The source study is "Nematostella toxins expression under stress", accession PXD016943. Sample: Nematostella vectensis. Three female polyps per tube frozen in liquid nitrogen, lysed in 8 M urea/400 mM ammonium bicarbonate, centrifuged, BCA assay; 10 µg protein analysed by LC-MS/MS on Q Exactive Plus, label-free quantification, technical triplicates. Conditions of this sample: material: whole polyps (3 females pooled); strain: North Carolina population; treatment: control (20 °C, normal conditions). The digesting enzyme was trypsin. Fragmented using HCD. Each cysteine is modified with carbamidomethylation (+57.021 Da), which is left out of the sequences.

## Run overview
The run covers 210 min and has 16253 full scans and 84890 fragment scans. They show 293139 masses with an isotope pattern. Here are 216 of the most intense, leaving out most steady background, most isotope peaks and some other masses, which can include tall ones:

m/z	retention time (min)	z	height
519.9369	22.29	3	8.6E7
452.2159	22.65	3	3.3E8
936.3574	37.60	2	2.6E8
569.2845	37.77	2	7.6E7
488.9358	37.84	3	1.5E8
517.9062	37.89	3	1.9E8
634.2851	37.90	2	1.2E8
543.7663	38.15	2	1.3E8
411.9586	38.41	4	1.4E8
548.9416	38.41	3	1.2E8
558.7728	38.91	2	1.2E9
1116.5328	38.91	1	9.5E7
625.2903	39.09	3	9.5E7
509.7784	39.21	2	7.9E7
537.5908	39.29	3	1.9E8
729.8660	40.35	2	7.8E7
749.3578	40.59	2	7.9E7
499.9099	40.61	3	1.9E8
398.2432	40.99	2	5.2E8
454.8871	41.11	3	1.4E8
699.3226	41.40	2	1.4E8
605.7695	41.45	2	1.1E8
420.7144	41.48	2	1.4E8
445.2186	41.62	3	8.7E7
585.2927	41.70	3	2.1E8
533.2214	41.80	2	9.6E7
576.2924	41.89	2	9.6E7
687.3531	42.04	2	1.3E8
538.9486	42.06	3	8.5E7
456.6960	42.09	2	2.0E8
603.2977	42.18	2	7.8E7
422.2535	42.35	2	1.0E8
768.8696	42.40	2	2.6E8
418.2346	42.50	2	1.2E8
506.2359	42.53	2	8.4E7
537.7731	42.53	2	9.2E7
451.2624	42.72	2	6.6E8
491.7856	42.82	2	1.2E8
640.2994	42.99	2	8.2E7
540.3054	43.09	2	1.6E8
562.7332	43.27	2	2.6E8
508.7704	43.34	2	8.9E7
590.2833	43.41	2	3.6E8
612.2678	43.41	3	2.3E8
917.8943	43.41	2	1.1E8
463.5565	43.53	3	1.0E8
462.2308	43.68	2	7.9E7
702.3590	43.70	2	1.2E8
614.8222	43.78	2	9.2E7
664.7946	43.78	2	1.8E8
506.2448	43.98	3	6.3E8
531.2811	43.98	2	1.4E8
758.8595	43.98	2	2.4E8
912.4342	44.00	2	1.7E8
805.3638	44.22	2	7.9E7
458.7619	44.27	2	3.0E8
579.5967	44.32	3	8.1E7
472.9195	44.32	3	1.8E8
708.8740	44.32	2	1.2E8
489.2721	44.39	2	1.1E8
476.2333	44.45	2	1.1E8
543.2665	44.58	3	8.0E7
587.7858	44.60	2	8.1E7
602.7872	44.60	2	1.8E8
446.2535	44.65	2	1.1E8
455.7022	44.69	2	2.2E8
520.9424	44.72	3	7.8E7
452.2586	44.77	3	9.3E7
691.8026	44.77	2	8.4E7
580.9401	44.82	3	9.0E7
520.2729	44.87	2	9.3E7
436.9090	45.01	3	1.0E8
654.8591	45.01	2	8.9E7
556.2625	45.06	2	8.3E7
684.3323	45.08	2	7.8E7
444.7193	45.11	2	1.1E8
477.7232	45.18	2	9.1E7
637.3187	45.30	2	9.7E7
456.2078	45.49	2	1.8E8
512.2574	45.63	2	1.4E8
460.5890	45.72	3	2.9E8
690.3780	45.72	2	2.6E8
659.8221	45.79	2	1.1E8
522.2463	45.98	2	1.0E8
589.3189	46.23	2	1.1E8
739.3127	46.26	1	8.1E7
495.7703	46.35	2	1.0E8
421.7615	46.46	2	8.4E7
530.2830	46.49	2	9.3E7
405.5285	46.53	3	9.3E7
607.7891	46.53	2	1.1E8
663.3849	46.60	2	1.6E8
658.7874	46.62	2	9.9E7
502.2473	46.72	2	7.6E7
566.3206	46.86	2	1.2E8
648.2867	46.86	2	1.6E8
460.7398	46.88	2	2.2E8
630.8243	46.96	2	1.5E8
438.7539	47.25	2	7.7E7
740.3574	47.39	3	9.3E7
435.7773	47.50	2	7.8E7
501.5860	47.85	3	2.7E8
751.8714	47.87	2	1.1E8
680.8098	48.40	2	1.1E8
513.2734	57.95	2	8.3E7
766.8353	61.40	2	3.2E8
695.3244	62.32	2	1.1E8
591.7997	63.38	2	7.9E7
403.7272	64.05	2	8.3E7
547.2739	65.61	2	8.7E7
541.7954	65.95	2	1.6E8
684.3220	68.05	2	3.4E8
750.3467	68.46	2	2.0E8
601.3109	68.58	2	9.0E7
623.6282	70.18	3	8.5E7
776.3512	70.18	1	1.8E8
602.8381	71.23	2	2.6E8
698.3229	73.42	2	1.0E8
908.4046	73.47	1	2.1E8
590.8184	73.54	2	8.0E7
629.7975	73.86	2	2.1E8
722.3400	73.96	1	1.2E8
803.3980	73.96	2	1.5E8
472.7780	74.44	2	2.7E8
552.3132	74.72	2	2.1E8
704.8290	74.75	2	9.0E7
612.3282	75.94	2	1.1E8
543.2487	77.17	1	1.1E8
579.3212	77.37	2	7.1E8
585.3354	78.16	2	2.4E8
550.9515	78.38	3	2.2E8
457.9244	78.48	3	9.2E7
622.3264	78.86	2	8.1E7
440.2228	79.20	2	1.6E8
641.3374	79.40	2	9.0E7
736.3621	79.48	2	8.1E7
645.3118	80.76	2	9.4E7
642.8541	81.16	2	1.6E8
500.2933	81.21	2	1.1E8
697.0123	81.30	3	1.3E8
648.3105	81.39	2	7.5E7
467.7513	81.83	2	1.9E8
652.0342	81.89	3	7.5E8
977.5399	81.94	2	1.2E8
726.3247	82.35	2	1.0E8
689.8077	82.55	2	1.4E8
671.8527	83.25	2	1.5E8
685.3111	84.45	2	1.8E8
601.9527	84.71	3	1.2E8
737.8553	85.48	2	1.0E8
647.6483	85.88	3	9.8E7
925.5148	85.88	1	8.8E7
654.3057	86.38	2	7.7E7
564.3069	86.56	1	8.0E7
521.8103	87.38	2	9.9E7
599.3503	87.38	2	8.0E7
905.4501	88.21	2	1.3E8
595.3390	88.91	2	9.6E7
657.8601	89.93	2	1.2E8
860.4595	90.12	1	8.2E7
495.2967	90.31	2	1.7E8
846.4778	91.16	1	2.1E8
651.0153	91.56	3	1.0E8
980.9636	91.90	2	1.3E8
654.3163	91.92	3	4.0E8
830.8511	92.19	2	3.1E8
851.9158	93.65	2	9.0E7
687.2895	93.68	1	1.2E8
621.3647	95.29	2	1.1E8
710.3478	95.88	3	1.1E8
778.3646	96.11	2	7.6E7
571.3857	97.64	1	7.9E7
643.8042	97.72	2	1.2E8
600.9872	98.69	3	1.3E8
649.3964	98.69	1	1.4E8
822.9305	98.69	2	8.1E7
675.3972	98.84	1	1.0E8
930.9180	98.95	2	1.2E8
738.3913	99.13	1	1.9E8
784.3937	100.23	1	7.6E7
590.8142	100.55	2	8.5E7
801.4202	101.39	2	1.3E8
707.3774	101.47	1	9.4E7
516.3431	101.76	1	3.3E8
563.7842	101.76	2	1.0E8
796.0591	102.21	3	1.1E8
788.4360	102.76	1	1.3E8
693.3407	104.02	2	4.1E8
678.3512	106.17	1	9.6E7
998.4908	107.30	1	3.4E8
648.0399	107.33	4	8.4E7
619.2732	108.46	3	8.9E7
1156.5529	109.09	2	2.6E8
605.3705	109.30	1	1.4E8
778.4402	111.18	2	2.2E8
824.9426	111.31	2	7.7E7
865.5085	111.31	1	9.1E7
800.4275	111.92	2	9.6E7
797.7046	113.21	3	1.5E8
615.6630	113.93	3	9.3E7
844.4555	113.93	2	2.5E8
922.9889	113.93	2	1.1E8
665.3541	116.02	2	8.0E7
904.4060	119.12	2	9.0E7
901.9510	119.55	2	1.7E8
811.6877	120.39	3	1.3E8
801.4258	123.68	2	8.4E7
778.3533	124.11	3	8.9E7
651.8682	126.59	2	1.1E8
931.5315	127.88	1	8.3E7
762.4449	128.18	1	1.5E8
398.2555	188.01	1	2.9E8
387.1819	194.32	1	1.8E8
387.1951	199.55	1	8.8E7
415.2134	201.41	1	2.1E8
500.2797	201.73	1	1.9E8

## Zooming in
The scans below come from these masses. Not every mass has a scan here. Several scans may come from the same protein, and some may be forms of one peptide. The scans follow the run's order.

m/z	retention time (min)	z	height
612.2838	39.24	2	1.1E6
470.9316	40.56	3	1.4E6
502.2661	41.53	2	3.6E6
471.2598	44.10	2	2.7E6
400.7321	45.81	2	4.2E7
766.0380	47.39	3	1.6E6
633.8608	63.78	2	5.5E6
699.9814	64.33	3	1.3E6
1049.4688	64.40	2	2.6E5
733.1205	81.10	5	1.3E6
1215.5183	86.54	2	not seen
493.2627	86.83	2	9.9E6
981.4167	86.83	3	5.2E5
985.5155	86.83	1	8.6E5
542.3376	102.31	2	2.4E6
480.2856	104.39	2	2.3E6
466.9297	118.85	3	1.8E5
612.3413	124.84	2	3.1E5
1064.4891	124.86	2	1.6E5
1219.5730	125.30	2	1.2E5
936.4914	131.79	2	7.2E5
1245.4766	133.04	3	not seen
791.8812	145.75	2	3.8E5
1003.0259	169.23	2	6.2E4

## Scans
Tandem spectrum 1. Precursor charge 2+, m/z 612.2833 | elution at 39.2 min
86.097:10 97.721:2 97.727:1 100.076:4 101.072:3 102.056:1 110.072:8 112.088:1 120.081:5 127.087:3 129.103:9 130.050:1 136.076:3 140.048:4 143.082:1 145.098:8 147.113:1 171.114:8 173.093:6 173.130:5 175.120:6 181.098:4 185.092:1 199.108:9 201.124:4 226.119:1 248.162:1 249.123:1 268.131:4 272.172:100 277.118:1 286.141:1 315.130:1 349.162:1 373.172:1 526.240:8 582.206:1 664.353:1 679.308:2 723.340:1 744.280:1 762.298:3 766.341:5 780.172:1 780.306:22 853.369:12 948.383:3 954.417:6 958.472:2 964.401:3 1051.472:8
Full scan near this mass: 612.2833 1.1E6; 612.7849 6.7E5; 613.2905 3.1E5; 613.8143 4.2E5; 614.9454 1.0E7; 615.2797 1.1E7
First choice: ATPTSSYEDPR
Match probability: 99%
Labelled peaks: 175.120 = y1, 272.172 = y2, 679.308 = y5, 766.341 = y6, 853.369 = y7, 954.417 = y8, 1051.472 = y9, 526.240 = y9++, 173.093 = b2, 145.098 = a2, 171.114 = internal TP-CO, 181.098 = internal TP-H2O, 199.108 = internal TP, 268.131 = internal PTS-H2O, 286.141 = internal PTS, 373.172 = internal PTSS, 102.056 = imm E, 112.088 = imm R-NH3, 136.076 = imm Y

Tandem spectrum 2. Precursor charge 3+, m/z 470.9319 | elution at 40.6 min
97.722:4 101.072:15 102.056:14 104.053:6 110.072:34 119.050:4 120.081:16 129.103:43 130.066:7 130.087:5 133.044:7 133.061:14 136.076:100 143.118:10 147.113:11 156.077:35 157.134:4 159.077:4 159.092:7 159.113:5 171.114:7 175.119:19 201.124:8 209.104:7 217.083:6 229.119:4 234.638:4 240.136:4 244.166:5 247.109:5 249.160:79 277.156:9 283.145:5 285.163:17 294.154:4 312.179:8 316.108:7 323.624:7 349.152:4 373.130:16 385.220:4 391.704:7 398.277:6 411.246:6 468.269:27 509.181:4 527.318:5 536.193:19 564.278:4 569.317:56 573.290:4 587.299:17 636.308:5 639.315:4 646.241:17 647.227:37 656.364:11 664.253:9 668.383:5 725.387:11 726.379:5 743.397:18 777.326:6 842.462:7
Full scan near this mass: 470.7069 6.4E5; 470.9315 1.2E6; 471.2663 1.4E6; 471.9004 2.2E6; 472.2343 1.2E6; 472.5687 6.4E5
First choice: KGIVEESVTGVHR
Match probability: 99%
Labelled peaks: 175.119 = y1, 312.179 = y2, 411.246 = y3, 468.269 = y4, 234.638 = y4++, 569.317 = y5, 285.163 = y5++, 668.383 = y6, 398.277 = b4, 527.318 = b5, 656.364 = b6, 743.397 = b7, 842.462 = b8, 725.387 = b7-H2O, 102.056 = imm E, 110.072 = imm H

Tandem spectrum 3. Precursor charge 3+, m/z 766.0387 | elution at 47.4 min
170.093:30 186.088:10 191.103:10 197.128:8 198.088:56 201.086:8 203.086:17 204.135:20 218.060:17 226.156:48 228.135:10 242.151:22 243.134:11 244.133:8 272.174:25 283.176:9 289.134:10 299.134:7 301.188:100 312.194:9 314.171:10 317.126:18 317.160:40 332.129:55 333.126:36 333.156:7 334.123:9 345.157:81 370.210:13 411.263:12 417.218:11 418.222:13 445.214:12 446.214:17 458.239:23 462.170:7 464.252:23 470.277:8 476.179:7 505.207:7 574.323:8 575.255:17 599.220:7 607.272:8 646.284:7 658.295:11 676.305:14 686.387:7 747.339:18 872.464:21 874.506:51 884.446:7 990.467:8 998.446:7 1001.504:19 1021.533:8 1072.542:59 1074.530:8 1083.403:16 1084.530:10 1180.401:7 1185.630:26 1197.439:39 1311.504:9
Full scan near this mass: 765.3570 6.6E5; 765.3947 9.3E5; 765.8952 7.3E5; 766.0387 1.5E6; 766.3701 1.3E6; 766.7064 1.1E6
First choice: CGVCGDRYDNPKPTLVYPGK
Match probability: 90%
Labelled peaks: 204.135 = y2, 301.188 = y3, 464.252 = y4, 874.506 = y8, 218.060 = b2, 317.126 = b3, 1083.403 = b9, 1197.439 = b10, 599.220 = b10++, 283.176 = y3-H2O, 476.179 = b8-NH3++, 289.134 = a3, 312.194 = internal PTL, 411.263 = internal PTLV, 417.218 = internal VYPG, 574.323 = internal PTLVY

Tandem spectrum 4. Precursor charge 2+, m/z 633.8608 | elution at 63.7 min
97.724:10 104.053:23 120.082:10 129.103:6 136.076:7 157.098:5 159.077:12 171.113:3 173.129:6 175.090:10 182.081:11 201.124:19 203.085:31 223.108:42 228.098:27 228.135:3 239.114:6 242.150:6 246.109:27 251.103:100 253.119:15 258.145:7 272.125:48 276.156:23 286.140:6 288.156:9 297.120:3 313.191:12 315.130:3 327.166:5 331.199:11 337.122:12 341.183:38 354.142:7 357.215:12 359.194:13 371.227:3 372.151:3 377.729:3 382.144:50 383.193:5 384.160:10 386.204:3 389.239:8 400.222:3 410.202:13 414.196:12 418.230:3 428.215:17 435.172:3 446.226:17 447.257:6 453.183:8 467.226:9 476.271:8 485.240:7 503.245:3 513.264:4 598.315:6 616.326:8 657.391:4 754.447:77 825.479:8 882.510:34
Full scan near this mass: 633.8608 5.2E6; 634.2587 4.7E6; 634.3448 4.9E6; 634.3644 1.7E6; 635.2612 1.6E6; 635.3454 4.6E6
First choice: VGDIGAPPITQAK
Match probability: 99%
Labelled peaks: 447.257 = y4, 657.391 = y6, 754.447 = y7, 377.729 = y7++, 825.479 = y8, 882.510 = y9, 157.098 = b2, 272.125 = b3, 513.264 = b6, 201.124 = y2-NH3, 129.103 = a2, 242.150 = internal IGA, 286.140 = internal GDI

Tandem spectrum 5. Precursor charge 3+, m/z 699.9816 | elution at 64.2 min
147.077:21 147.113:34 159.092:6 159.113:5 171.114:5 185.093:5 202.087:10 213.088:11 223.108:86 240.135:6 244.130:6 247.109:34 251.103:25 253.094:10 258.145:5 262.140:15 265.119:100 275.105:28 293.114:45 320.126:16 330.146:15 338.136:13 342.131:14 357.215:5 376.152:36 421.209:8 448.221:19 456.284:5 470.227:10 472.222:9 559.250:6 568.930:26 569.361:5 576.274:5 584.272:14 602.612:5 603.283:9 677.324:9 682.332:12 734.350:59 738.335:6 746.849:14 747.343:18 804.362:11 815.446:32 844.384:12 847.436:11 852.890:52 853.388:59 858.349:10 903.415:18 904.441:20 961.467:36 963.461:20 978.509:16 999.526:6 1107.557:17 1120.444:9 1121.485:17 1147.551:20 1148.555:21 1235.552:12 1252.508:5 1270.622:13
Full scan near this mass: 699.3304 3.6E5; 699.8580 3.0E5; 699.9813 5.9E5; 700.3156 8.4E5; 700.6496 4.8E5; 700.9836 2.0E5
First choice: EYTPDEKNCGGIGTQWDK
Match probability: 99%
Labelled peaks: 147.113 = y1, 262.140 = y2, 448.221 = y3, 576.274 = y4, 677.324 = y5, 734.350 = y6, 847.436 = y7, 961.467 = y9, 1235.552 = y11, 682.332 = y12++, 746.849 = y13++, 804.362 = y14++, 852.890 = y15++, 568.930 = y15+++, 903.415 = y16++, 602.612 = y16+++, 293.114 = b2, 244.130 = y2-H2O, 559.250 = y4-NH3, 738.335 = y13-NH3++, 844.384 = y15-NH3++, 275.105 = b2-H2O, 376.152 = b3-H2O, 1120.444 = b9-NH3, 265.119 = a2, 171.114 = internal GI, 185.093 = internal PD-CO, 213.088 = internal PD, 240.135 = internal EK-H2O, 258.145 = internal EK, 342.131 = internal PDE, 470.227 = internal PDEK, 584.272 = internal PDEKN, 159.092 = imm W, 853.388 = y15++ M+1

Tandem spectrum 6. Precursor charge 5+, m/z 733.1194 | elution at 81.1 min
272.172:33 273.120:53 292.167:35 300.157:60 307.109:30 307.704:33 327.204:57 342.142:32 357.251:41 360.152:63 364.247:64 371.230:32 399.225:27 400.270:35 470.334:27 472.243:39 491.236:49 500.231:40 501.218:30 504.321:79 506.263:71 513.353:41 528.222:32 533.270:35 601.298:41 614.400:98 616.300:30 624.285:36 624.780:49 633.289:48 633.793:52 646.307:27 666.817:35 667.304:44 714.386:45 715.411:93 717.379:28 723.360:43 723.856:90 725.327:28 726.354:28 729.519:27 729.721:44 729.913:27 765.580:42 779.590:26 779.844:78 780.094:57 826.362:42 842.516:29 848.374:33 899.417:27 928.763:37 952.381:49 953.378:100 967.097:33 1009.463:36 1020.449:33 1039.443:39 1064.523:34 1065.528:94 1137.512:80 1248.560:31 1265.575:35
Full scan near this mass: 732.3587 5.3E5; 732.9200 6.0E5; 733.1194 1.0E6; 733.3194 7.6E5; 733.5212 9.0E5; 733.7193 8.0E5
First choice: TGNSWGCDSDGCGMGHGPQEHFVNCADITIKPR selected as M+1
Match probability: 75%
Lower-ranked matches: TGNSWGCDSDGCGMGHGPQ(+0.98)EHFVNCADITIKPR (prob. 10%); TGNSWGCDSDGCGMGHGPQEHFVN(+0.98)CADITIKPR (prob. 5%); none of these (prob. 10%)
Labelled peaks (top candidate): 272.172 = y2, 400.270 = y3, 513.353 = y4, 614.400 = y5, 307.704 = y5++, 364.247 = y6++, 842.516 = y7, 717.379 = y12++, 899.417 = y24+++, 273.120 = b3, 360.152 = b4, 342.142 = b4-H2O, 528.222 = b5-H2O, 729.519 = p-NH3^5, 300.157 = internal ADI, 729.721 = p-NH3^5 M+1

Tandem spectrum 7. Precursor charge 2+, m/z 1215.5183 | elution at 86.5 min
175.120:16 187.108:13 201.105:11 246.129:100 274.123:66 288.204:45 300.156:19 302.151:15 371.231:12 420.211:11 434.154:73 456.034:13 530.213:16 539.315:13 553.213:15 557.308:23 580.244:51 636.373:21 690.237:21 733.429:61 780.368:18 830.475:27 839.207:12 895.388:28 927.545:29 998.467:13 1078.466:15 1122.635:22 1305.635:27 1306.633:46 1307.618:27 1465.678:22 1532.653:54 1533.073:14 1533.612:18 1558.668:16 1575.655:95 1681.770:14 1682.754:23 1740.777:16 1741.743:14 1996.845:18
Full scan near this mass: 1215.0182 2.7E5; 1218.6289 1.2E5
First choice: CICPSESECPLTVDTVCGTDK selected as M+2
Match probability: 90%
Labelled peaks: 420.211 = y4, 580.244 = y5, 780.368 = y7, 895.388 = y8, 1305.635 = y12, 1465.678 = y13, 1681.770 = y15, 274.123 = b2, 434.154 = b3, 1078.466 = y10-NH3, 246.129 = a2, 530.213 = internal PSESE, 1306.633 = y12 M+1

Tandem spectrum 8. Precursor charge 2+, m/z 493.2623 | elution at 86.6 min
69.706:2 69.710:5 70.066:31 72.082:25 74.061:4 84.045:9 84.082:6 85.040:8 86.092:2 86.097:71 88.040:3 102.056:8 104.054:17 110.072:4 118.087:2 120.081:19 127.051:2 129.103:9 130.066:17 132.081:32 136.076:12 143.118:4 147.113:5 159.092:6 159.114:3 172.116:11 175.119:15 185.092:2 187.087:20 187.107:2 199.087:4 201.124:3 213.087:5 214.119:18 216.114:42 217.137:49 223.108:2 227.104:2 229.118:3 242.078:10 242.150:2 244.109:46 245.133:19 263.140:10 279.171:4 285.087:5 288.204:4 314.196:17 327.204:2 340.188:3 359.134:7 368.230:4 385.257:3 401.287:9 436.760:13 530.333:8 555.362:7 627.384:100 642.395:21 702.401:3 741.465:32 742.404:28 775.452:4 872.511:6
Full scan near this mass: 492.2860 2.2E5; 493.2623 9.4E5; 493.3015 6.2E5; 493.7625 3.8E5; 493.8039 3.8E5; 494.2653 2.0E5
First choice: GWDPEIIR
Match probability: 99%
Labelled peaks: 175.119 = y1, 288.204 = y2, 401.287 = y3, 530.333 = y4, 627.384 = y5, 314.196 = y5++, 742.404 = y6, 244.109 = b2, 359.134 = b3, 216.114 = a2, 185.092 = internal DP-CO, 213.087 = internal DP, 227.104 = internal PE, 340.188 = internal PEI, 70.066 = imm P, 84.045 = imm E-H2O, 86.097 = imm L/I, 88.040 = imm D, 102.056 = imm E, 159.092 = imm W

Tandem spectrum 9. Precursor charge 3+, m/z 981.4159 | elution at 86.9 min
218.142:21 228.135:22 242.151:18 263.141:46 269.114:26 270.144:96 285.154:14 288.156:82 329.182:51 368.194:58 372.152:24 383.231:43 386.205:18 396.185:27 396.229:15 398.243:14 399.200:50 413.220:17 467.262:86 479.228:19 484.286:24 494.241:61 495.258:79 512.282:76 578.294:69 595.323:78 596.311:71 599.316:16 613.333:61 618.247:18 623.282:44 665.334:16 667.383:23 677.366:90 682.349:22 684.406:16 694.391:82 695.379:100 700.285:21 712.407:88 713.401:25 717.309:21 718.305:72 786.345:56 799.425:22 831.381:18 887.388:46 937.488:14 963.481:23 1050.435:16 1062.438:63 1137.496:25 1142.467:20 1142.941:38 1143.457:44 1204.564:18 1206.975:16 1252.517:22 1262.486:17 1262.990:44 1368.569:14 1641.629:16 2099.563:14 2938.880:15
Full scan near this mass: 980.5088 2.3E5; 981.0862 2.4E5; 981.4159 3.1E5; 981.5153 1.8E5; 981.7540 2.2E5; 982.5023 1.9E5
First choice: SISLQ(+0.98)ECPADKANCDDSYTYEGFDR
Match probability: 55%
Lower-ranked matches: SISLQECPADKANCDDSYTYEGFDR selected as M+1 (prob. 35%)
Labelled peaks (top candidate): 494.241 = y4, 623.282 = y5, 786.345 = y6, 887.388 = y7, 1050.435 = y8, 1137.496 = y9, 1252.517 = y10, 1641.629 = y13, 1062.438 = y18++, 1142.467 = y19++, 1206.975 = y20++, 288.156 = b3, 618.247 = y10-NH3++, 1262.486 = y21-H2O++, 1262.990 = y21-NH3++, 270.144 = b3-H2O, 383.231 = b4-H2O, 512.282 = b5-H2O, 386.205 = internal ADKA

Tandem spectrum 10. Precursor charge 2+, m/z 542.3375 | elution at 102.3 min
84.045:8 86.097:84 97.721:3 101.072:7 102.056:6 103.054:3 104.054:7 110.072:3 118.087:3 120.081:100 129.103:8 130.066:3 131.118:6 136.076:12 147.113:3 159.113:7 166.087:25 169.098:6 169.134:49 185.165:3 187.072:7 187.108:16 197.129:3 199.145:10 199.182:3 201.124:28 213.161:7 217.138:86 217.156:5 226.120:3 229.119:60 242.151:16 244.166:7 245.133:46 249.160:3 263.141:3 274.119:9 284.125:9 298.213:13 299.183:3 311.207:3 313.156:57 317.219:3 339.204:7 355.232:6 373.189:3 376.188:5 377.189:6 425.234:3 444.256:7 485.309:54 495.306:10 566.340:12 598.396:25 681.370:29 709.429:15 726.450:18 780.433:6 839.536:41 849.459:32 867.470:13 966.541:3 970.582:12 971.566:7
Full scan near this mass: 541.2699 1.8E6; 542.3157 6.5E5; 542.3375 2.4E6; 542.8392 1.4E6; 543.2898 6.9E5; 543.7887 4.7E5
First choice: IMLQLPAGLK
Match probability: 99%
Labelled peaks: 147.113 = y1, 317.219 = y3, 485.309 = y5, 598.396 = y6, 726.450 = y7, 839.536 = y8, 970.582 = y9, 245.133 = b2, 129.103 = y1-H2O, 709.429 = y7-NH3, 217.138 = a2, 226.120 = internal PAG, 242.151 = internal AGL, 339.204 = internal QLP, 373.189 = internal MLQ, 84.045 = imm Q-NH3, 86.097 = imm L/I, 101.072 = imm Q, 104.054 = imm M

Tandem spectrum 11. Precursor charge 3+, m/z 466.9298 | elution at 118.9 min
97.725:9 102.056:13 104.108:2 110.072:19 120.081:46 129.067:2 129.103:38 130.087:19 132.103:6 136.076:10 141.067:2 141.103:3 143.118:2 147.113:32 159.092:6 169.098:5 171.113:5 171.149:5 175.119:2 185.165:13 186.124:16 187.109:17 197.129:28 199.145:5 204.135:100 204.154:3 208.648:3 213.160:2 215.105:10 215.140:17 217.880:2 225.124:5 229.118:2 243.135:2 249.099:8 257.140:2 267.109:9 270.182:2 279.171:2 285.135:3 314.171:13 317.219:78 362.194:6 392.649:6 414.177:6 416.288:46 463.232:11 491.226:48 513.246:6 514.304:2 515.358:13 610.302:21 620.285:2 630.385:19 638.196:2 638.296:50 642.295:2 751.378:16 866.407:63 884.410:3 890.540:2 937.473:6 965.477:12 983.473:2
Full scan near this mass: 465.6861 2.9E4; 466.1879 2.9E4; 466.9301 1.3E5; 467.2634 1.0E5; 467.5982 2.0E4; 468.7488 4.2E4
First choice: ELEHFLDVVLGK
Match probability: 99%
Labelled peaks: 147.113 = y1, 204.135 = y2, 317.219 = y3, 416.288 = y4, 208.648 = y4++, 515.358 = y5, 630.385 = y6, 890.540 = y8, 514.304 = y9++, 243.135 = b2, 884.410 = b7, 129.103 = y1-H2O, 130.087 = y1-NH3, 186.124 = y2-H2O, 187.109 = y2-NH3, 225.124 = b2-H2O, 491.226 = b4-H2O, 638.296 = b5-H2O, 751.378 = b6-H2O, 866.407 = b7-H2O, 965.477 = b8-H2O, 102.056 = a1, 215.140 = a2, 143.118 = internal LG-CO, 171.113 = internal LG, 171.149 = internal VV-CO, 185.165 = internal VL-CO, 199.145 = internal VV, 213.160 = internal VL, 215.105 = internal DV, 229.118 = internal LD, 249.099 = internal EH-H2O, 257.140 = internal HF-CO, 267.109 = internal EH, 270.182 = internal VLG, 285.135 = internal HF, 314.171 = internal DVV, 414.177 = internal EHF, 513.246 = internal HFLD, 110.072 = imm H, 120.081 = imm F

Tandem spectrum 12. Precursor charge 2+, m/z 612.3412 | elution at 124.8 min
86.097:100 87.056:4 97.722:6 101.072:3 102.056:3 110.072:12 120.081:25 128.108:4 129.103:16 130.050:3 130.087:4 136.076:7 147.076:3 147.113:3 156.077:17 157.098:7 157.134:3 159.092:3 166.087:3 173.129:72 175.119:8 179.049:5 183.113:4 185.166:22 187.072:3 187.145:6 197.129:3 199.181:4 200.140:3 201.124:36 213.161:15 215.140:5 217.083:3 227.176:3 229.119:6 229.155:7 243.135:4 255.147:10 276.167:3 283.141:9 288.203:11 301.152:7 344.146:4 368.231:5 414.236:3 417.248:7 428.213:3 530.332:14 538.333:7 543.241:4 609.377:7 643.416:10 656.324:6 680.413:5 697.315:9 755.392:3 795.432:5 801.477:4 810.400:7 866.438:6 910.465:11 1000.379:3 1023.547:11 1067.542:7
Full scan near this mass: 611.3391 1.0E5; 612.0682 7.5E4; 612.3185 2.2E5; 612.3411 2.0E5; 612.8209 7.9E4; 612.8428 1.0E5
First choice: SILDDAAGLIVH
Match probability: 99%
Labelled peaks: 156.077 = y1, 255.147 = y2, 368.231 = y3, 538.333 = y5, 609.377 = y6, 680.413 = y7, 795.432 = y8, 910.465 = y9, 1023.547 = y10, 201.124 = b2, 183.113 = b2-H2O, 173.129 = a2, 185.166 = internal IV-CO, 187.072 = internal DA, 199.181 = internal IL-CO, 213.161 = internal IV, 227.176 = internal IL, 229.119 = internal LD, 344.146 = internal LDD, 86.097 = imm L/I, 110.072 = imm H

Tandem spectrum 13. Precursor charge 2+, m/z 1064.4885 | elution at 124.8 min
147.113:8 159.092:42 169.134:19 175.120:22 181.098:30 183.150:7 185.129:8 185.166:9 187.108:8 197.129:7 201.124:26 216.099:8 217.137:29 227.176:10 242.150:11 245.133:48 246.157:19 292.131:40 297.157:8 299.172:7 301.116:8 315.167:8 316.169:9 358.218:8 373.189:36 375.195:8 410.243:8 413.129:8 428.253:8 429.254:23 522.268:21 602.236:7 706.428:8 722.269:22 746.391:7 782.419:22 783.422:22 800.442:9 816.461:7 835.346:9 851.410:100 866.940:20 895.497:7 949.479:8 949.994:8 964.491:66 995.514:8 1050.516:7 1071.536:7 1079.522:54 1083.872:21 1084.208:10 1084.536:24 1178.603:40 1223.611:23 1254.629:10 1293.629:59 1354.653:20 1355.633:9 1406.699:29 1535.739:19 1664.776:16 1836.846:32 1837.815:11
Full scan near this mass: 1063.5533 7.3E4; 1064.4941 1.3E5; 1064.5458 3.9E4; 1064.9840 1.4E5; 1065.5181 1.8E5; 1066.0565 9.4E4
First choice: YQGDEELDVDLPTMFEAR
Match probability: 99%
Labelled peaks: 175.120 = y1, 246.157 = y2, 375.195 = y3, 522.268 = y4, 851.410 = y7, 964.491 = y8, 1079.522 = y9, 1178.603 = y10, 1293.629 = y11, 1406.699 = y12, 1535.739 = y13, 1664.776 = y14, 1836.846 = y16, 292.131 = b2, 722.269 = b6, 835.346 = b7, 301.116 = internal QGD

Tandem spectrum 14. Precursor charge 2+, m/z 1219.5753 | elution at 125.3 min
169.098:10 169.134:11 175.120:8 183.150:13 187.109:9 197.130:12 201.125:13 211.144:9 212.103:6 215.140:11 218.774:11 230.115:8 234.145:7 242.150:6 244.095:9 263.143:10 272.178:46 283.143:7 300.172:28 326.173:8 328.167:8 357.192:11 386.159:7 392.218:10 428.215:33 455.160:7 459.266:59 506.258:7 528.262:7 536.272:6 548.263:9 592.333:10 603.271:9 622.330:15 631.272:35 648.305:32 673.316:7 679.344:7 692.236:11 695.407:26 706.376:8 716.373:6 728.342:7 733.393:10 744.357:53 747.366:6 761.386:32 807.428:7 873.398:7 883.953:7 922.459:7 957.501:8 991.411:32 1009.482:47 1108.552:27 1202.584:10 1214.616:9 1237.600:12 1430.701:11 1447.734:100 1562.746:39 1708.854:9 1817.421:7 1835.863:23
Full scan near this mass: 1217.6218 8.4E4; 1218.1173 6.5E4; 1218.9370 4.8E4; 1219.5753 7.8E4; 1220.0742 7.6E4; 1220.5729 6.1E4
First choice: WIGMDCLDPLEVSDTNSGTISK
Match probability: 99%
Labelled peaks: 234.145 = y2, 592.333 = y6, 706.376 = y7, 807.428 = y8, 922.459 = y9, 1009.482 = y10, 1108.552 = y11, 1237.600 = y12, 1447.734 = y14, 1562.746 = y15, 1835.863 = y17, 300.172 = b2, 357.192 = b3, 603.271 = b5, 991.411 = b8, 1430.701 = y14-NH3, 272.178 = a2, 169.098 = internal VS-H2O, 183.150 = internal PL-CO, 187.109 = internal VS, 197.130 = internal TI-H2O, 201.125 = internal IS, 211.144 = internal PL, 215.140 = internal TI, 326.173 = internal LDP

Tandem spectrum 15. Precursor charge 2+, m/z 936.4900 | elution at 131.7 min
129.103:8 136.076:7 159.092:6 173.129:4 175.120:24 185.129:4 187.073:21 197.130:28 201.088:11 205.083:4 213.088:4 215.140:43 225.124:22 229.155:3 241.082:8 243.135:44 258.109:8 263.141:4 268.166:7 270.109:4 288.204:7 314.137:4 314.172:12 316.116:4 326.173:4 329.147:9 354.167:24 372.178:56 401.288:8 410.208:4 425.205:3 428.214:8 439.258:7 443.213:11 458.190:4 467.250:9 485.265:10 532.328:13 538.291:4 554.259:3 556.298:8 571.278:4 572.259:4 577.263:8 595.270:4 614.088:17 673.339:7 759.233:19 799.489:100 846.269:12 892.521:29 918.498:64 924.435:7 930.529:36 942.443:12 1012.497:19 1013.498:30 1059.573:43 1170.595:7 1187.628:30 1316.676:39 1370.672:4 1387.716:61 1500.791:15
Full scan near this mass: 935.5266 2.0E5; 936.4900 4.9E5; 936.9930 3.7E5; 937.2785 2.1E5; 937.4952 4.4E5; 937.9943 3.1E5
First choice: EIEIAEQEMPGLMLLR
Match probability: 99%
Labelled peaks: 175.120 = y1, 288.204 = y2, 401.288 = y3, 532.328 = y4, 799.489 = y7, 930.529 = y8, 1059.573 = y9, 1187.628 = y10, 1316.676 = y11, 1387.716 = y12, 1500.791 = y13, 243.135 = b2, 372.178 = b3, 485.265 = b4, 556.298 = b5, 942.443 = b8, 1170.595 = y10-NH3, 1370.672 = y12-NH3, 225.124 = b2-H2O, 354.167 = b3-H2O, 467.250 = b4-H2O, 538.291 = b5-H2O, 924.435 = b8-H2O, 215.140 = a2, 185.129 = internal IA, 201.088 = internal AE, 258.109 = internal EQ, 268.166 = internal PGL, 314.172 = internal EIA, 329.147 = internal AEQ, 443.213 = internal EIAE, 458.190 = internal AEQE

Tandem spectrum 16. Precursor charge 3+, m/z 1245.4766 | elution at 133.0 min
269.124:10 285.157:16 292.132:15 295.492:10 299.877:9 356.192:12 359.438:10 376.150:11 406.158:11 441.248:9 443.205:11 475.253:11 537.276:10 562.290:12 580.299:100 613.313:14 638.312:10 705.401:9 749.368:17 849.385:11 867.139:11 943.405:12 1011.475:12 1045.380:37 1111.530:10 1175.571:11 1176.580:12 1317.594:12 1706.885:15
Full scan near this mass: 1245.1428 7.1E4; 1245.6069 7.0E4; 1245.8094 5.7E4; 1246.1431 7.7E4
First choice: AVNAWAGQANMDDWCNSNCAAGYCPDYMCSCL selected as M+2
Match probability: 50%
Lower-ranked matches: none of these (prob. 50%)
Labelled peaks: 292.132 = y2, 1045.380 = y8, 285.157 = b3, 356.192 = b4, 613.313 = b6, 376.150 = internal PDY, 443.205 = internal NAWA

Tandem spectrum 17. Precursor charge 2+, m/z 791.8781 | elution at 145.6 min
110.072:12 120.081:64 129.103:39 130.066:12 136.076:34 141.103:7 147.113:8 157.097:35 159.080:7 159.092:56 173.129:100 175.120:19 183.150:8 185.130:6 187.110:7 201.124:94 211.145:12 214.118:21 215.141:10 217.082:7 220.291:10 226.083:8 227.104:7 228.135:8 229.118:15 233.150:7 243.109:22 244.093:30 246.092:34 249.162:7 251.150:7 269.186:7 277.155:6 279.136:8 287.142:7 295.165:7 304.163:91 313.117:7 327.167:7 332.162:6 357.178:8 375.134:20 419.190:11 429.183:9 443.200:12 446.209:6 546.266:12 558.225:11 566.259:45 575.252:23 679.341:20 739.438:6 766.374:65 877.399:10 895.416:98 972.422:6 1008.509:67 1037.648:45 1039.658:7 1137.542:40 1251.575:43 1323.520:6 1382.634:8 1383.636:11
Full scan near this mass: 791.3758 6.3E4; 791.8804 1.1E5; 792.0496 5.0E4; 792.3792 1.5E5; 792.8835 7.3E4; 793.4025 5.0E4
First choice: SLMNEIESIFDER
Match probability: 99%
Labelled peaks: 175.120 = y1, 304.163 = y2, 419.190 = y3, 566.259 = y4, 679.341 = y5, 766.374 = y6, 895.416 = y7, 1008.509 = y8, 1137.542 = y9, 1251.575 = y10, 1382.634 = y11, 201.124 = b2, 332.162 = b3, 446.209 = b4, 575.252 = b5, 877.399 = y7-H2O, 429.183 = b4-NH3, 558.225 = b5-NH3, 173.129 = a2, 217.082 = internal ES, 226.083 = internal NE-H2O, 244.093 = internal NE, 246.092 = internal MN, 357.178 = internal NEI, 375.134 = internal MNE, 120.081 = imm F, 1383.636 = y11 M+1

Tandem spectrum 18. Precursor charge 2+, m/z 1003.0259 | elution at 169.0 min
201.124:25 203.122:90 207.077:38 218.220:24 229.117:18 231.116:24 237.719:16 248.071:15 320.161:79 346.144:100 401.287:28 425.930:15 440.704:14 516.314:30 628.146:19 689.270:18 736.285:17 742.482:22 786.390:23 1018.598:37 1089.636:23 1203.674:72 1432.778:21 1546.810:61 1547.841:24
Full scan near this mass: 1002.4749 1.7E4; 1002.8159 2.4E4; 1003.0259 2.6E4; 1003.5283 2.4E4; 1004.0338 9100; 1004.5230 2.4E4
First choice: MVDIDDLNAFELLDILR
Match probability: 99%
Labelled peaks: 401.287 = y3, 516.314 = y4, 742.482 = y6, 1018.598 = y8, 1089.636 = y9, 1203.674 = y10, 1546.810 = y13, 231.116 = b2, 346.144 = b3, 203.122 = a2, 201.124 = internal DI-CO, 229.117 = internal DI

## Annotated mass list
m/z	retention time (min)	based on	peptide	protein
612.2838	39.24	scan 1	ATPTSSYEDPR	ZP domain-containing protein (A7SIJ8)
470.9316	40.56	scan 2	KGIVEESVTGVHR	Adenosylhomocysteinase (A7SRK8)
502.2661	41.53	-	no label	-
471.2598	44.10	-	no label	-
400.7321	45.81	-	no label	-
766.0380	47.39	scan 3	CGVCGDRYDNPKPTLVYPGK	Chitin-binding type-4 domain-containing protein (A7SA41)
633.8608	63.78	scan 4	VGDIGAPPITQAK	Chitin-binding type-4 domain-containing protein (A7SA41)
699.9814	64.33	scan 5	EYTPDEKNCGGIGTQWDK	Chitin-binding type-4 domain-containing protein (A7SA41)
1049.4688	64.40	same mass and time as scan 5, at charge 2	EYTPDEKNCGGIGTQWDK	Chitin-binding type-4 domain-containing protein (A7SA41)
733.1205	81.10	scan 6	TGNSWGCDSDGCGMGHGPQEHFVNCADITIKPR selected as M+1 (modification uncertain)	Chitin-binding type-4 domain-containing protein (A7SA41)
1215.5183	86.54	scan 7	CICPSESECPLTVDTVCGTDK selected as M+2	Kazal-like domain-containing protein (A7S7E5)
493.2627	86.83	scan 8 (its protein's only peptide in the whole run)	GWDPEIIR	Amidohydrolase 3 domain-containing protein (A7RMQ3) (rests on one peptide)
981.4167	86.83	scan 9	SISLQ(+0.98)ECPADKANCDDSYTYEGFDR (uncertain)	ZP domain-containing protein (A7SIJ8)
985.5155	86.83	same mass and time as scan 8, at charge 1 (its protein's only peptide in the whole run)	GWDPEIIR	Amidohydrolase 3 domain-containing protein (A7RMQ3) (rests on one peptide)
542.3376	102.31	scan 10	IMLQLPAGLK	Chitin-binding type-4 domain-containing protein (A7SA41)
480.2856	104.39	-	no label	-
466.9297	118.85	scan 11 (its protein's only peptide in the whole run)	ELEHFLDVVLGK	Inositol 2-dehydrogenase (A7SEM3) (rests on one peptide)
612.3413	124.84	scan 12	SILDDAAGLIVH	Paired amphipathic helix protein Sin3a (A7S4D8)
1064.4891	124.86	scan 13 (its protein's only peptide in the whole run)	YQGDEELDVDLPTMFEAR	sphingolipid 4-desaturase (A7STF3) (rests on one peptide)
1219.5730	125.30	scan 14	WIGMDCLDPLEVSDTNSGTISK	ZP domain-containing protein (A7SIJ8)
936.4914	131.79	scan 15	EIEIAEQEMPGLMLLR	Adenosylhomocysteinase (A7SRK8)
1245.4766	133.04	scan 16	AVNAWAGQANMDDWCNSNCAAGYCPDYMCSCL selected as M+2 (only a guess)	Chitin-binding type-4 domain-containing protein (A7SA41), if the peptide is right
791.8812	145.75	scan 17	SLMNEIESIFDER	Paired amphipathic helix protein Sin3a (A7S4D8)
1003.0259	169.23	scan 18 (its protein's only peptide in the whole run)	MVDIDDLNAFELLDILR	Uncharacterized protein (A7SWX7) (rests on one peptide)

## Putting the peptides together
- Scans 1, 9 and 14: 3 peptides of ZP domain-containing protein (NEMVEDRAFT_v1g212811, A7SIJ8). These scans cover residues 246-267, 304-328 and 752-762 of its 918 residues.
- Scans 2 and 15: 2 peptides of Adenosylhomocysteinase (NEMVEDRAFT_v1g192745, A7SRK8). These scans cover residues 68-83 and 198-210 of its 479 residues.
- Scans 3, 4, 5, 6 and 10: 5 peptides of Chitin-binding type-4 domain-containing protein (NEMVEDRAFT_v1g209103, A7SA41). These scans cover residues 52-69, 74-93, 127-139, 164-173 and 185-217 of its 298 residues. Scan 16 may belong here too.
- Scans 12 and 17: 2 peptides of Paired amphipathic helix protein Sin3a (NEMVEDRAFT_v1g104010, A7S4D8). These scans cover residues 649-661 and 685-696 of its 1161 residues.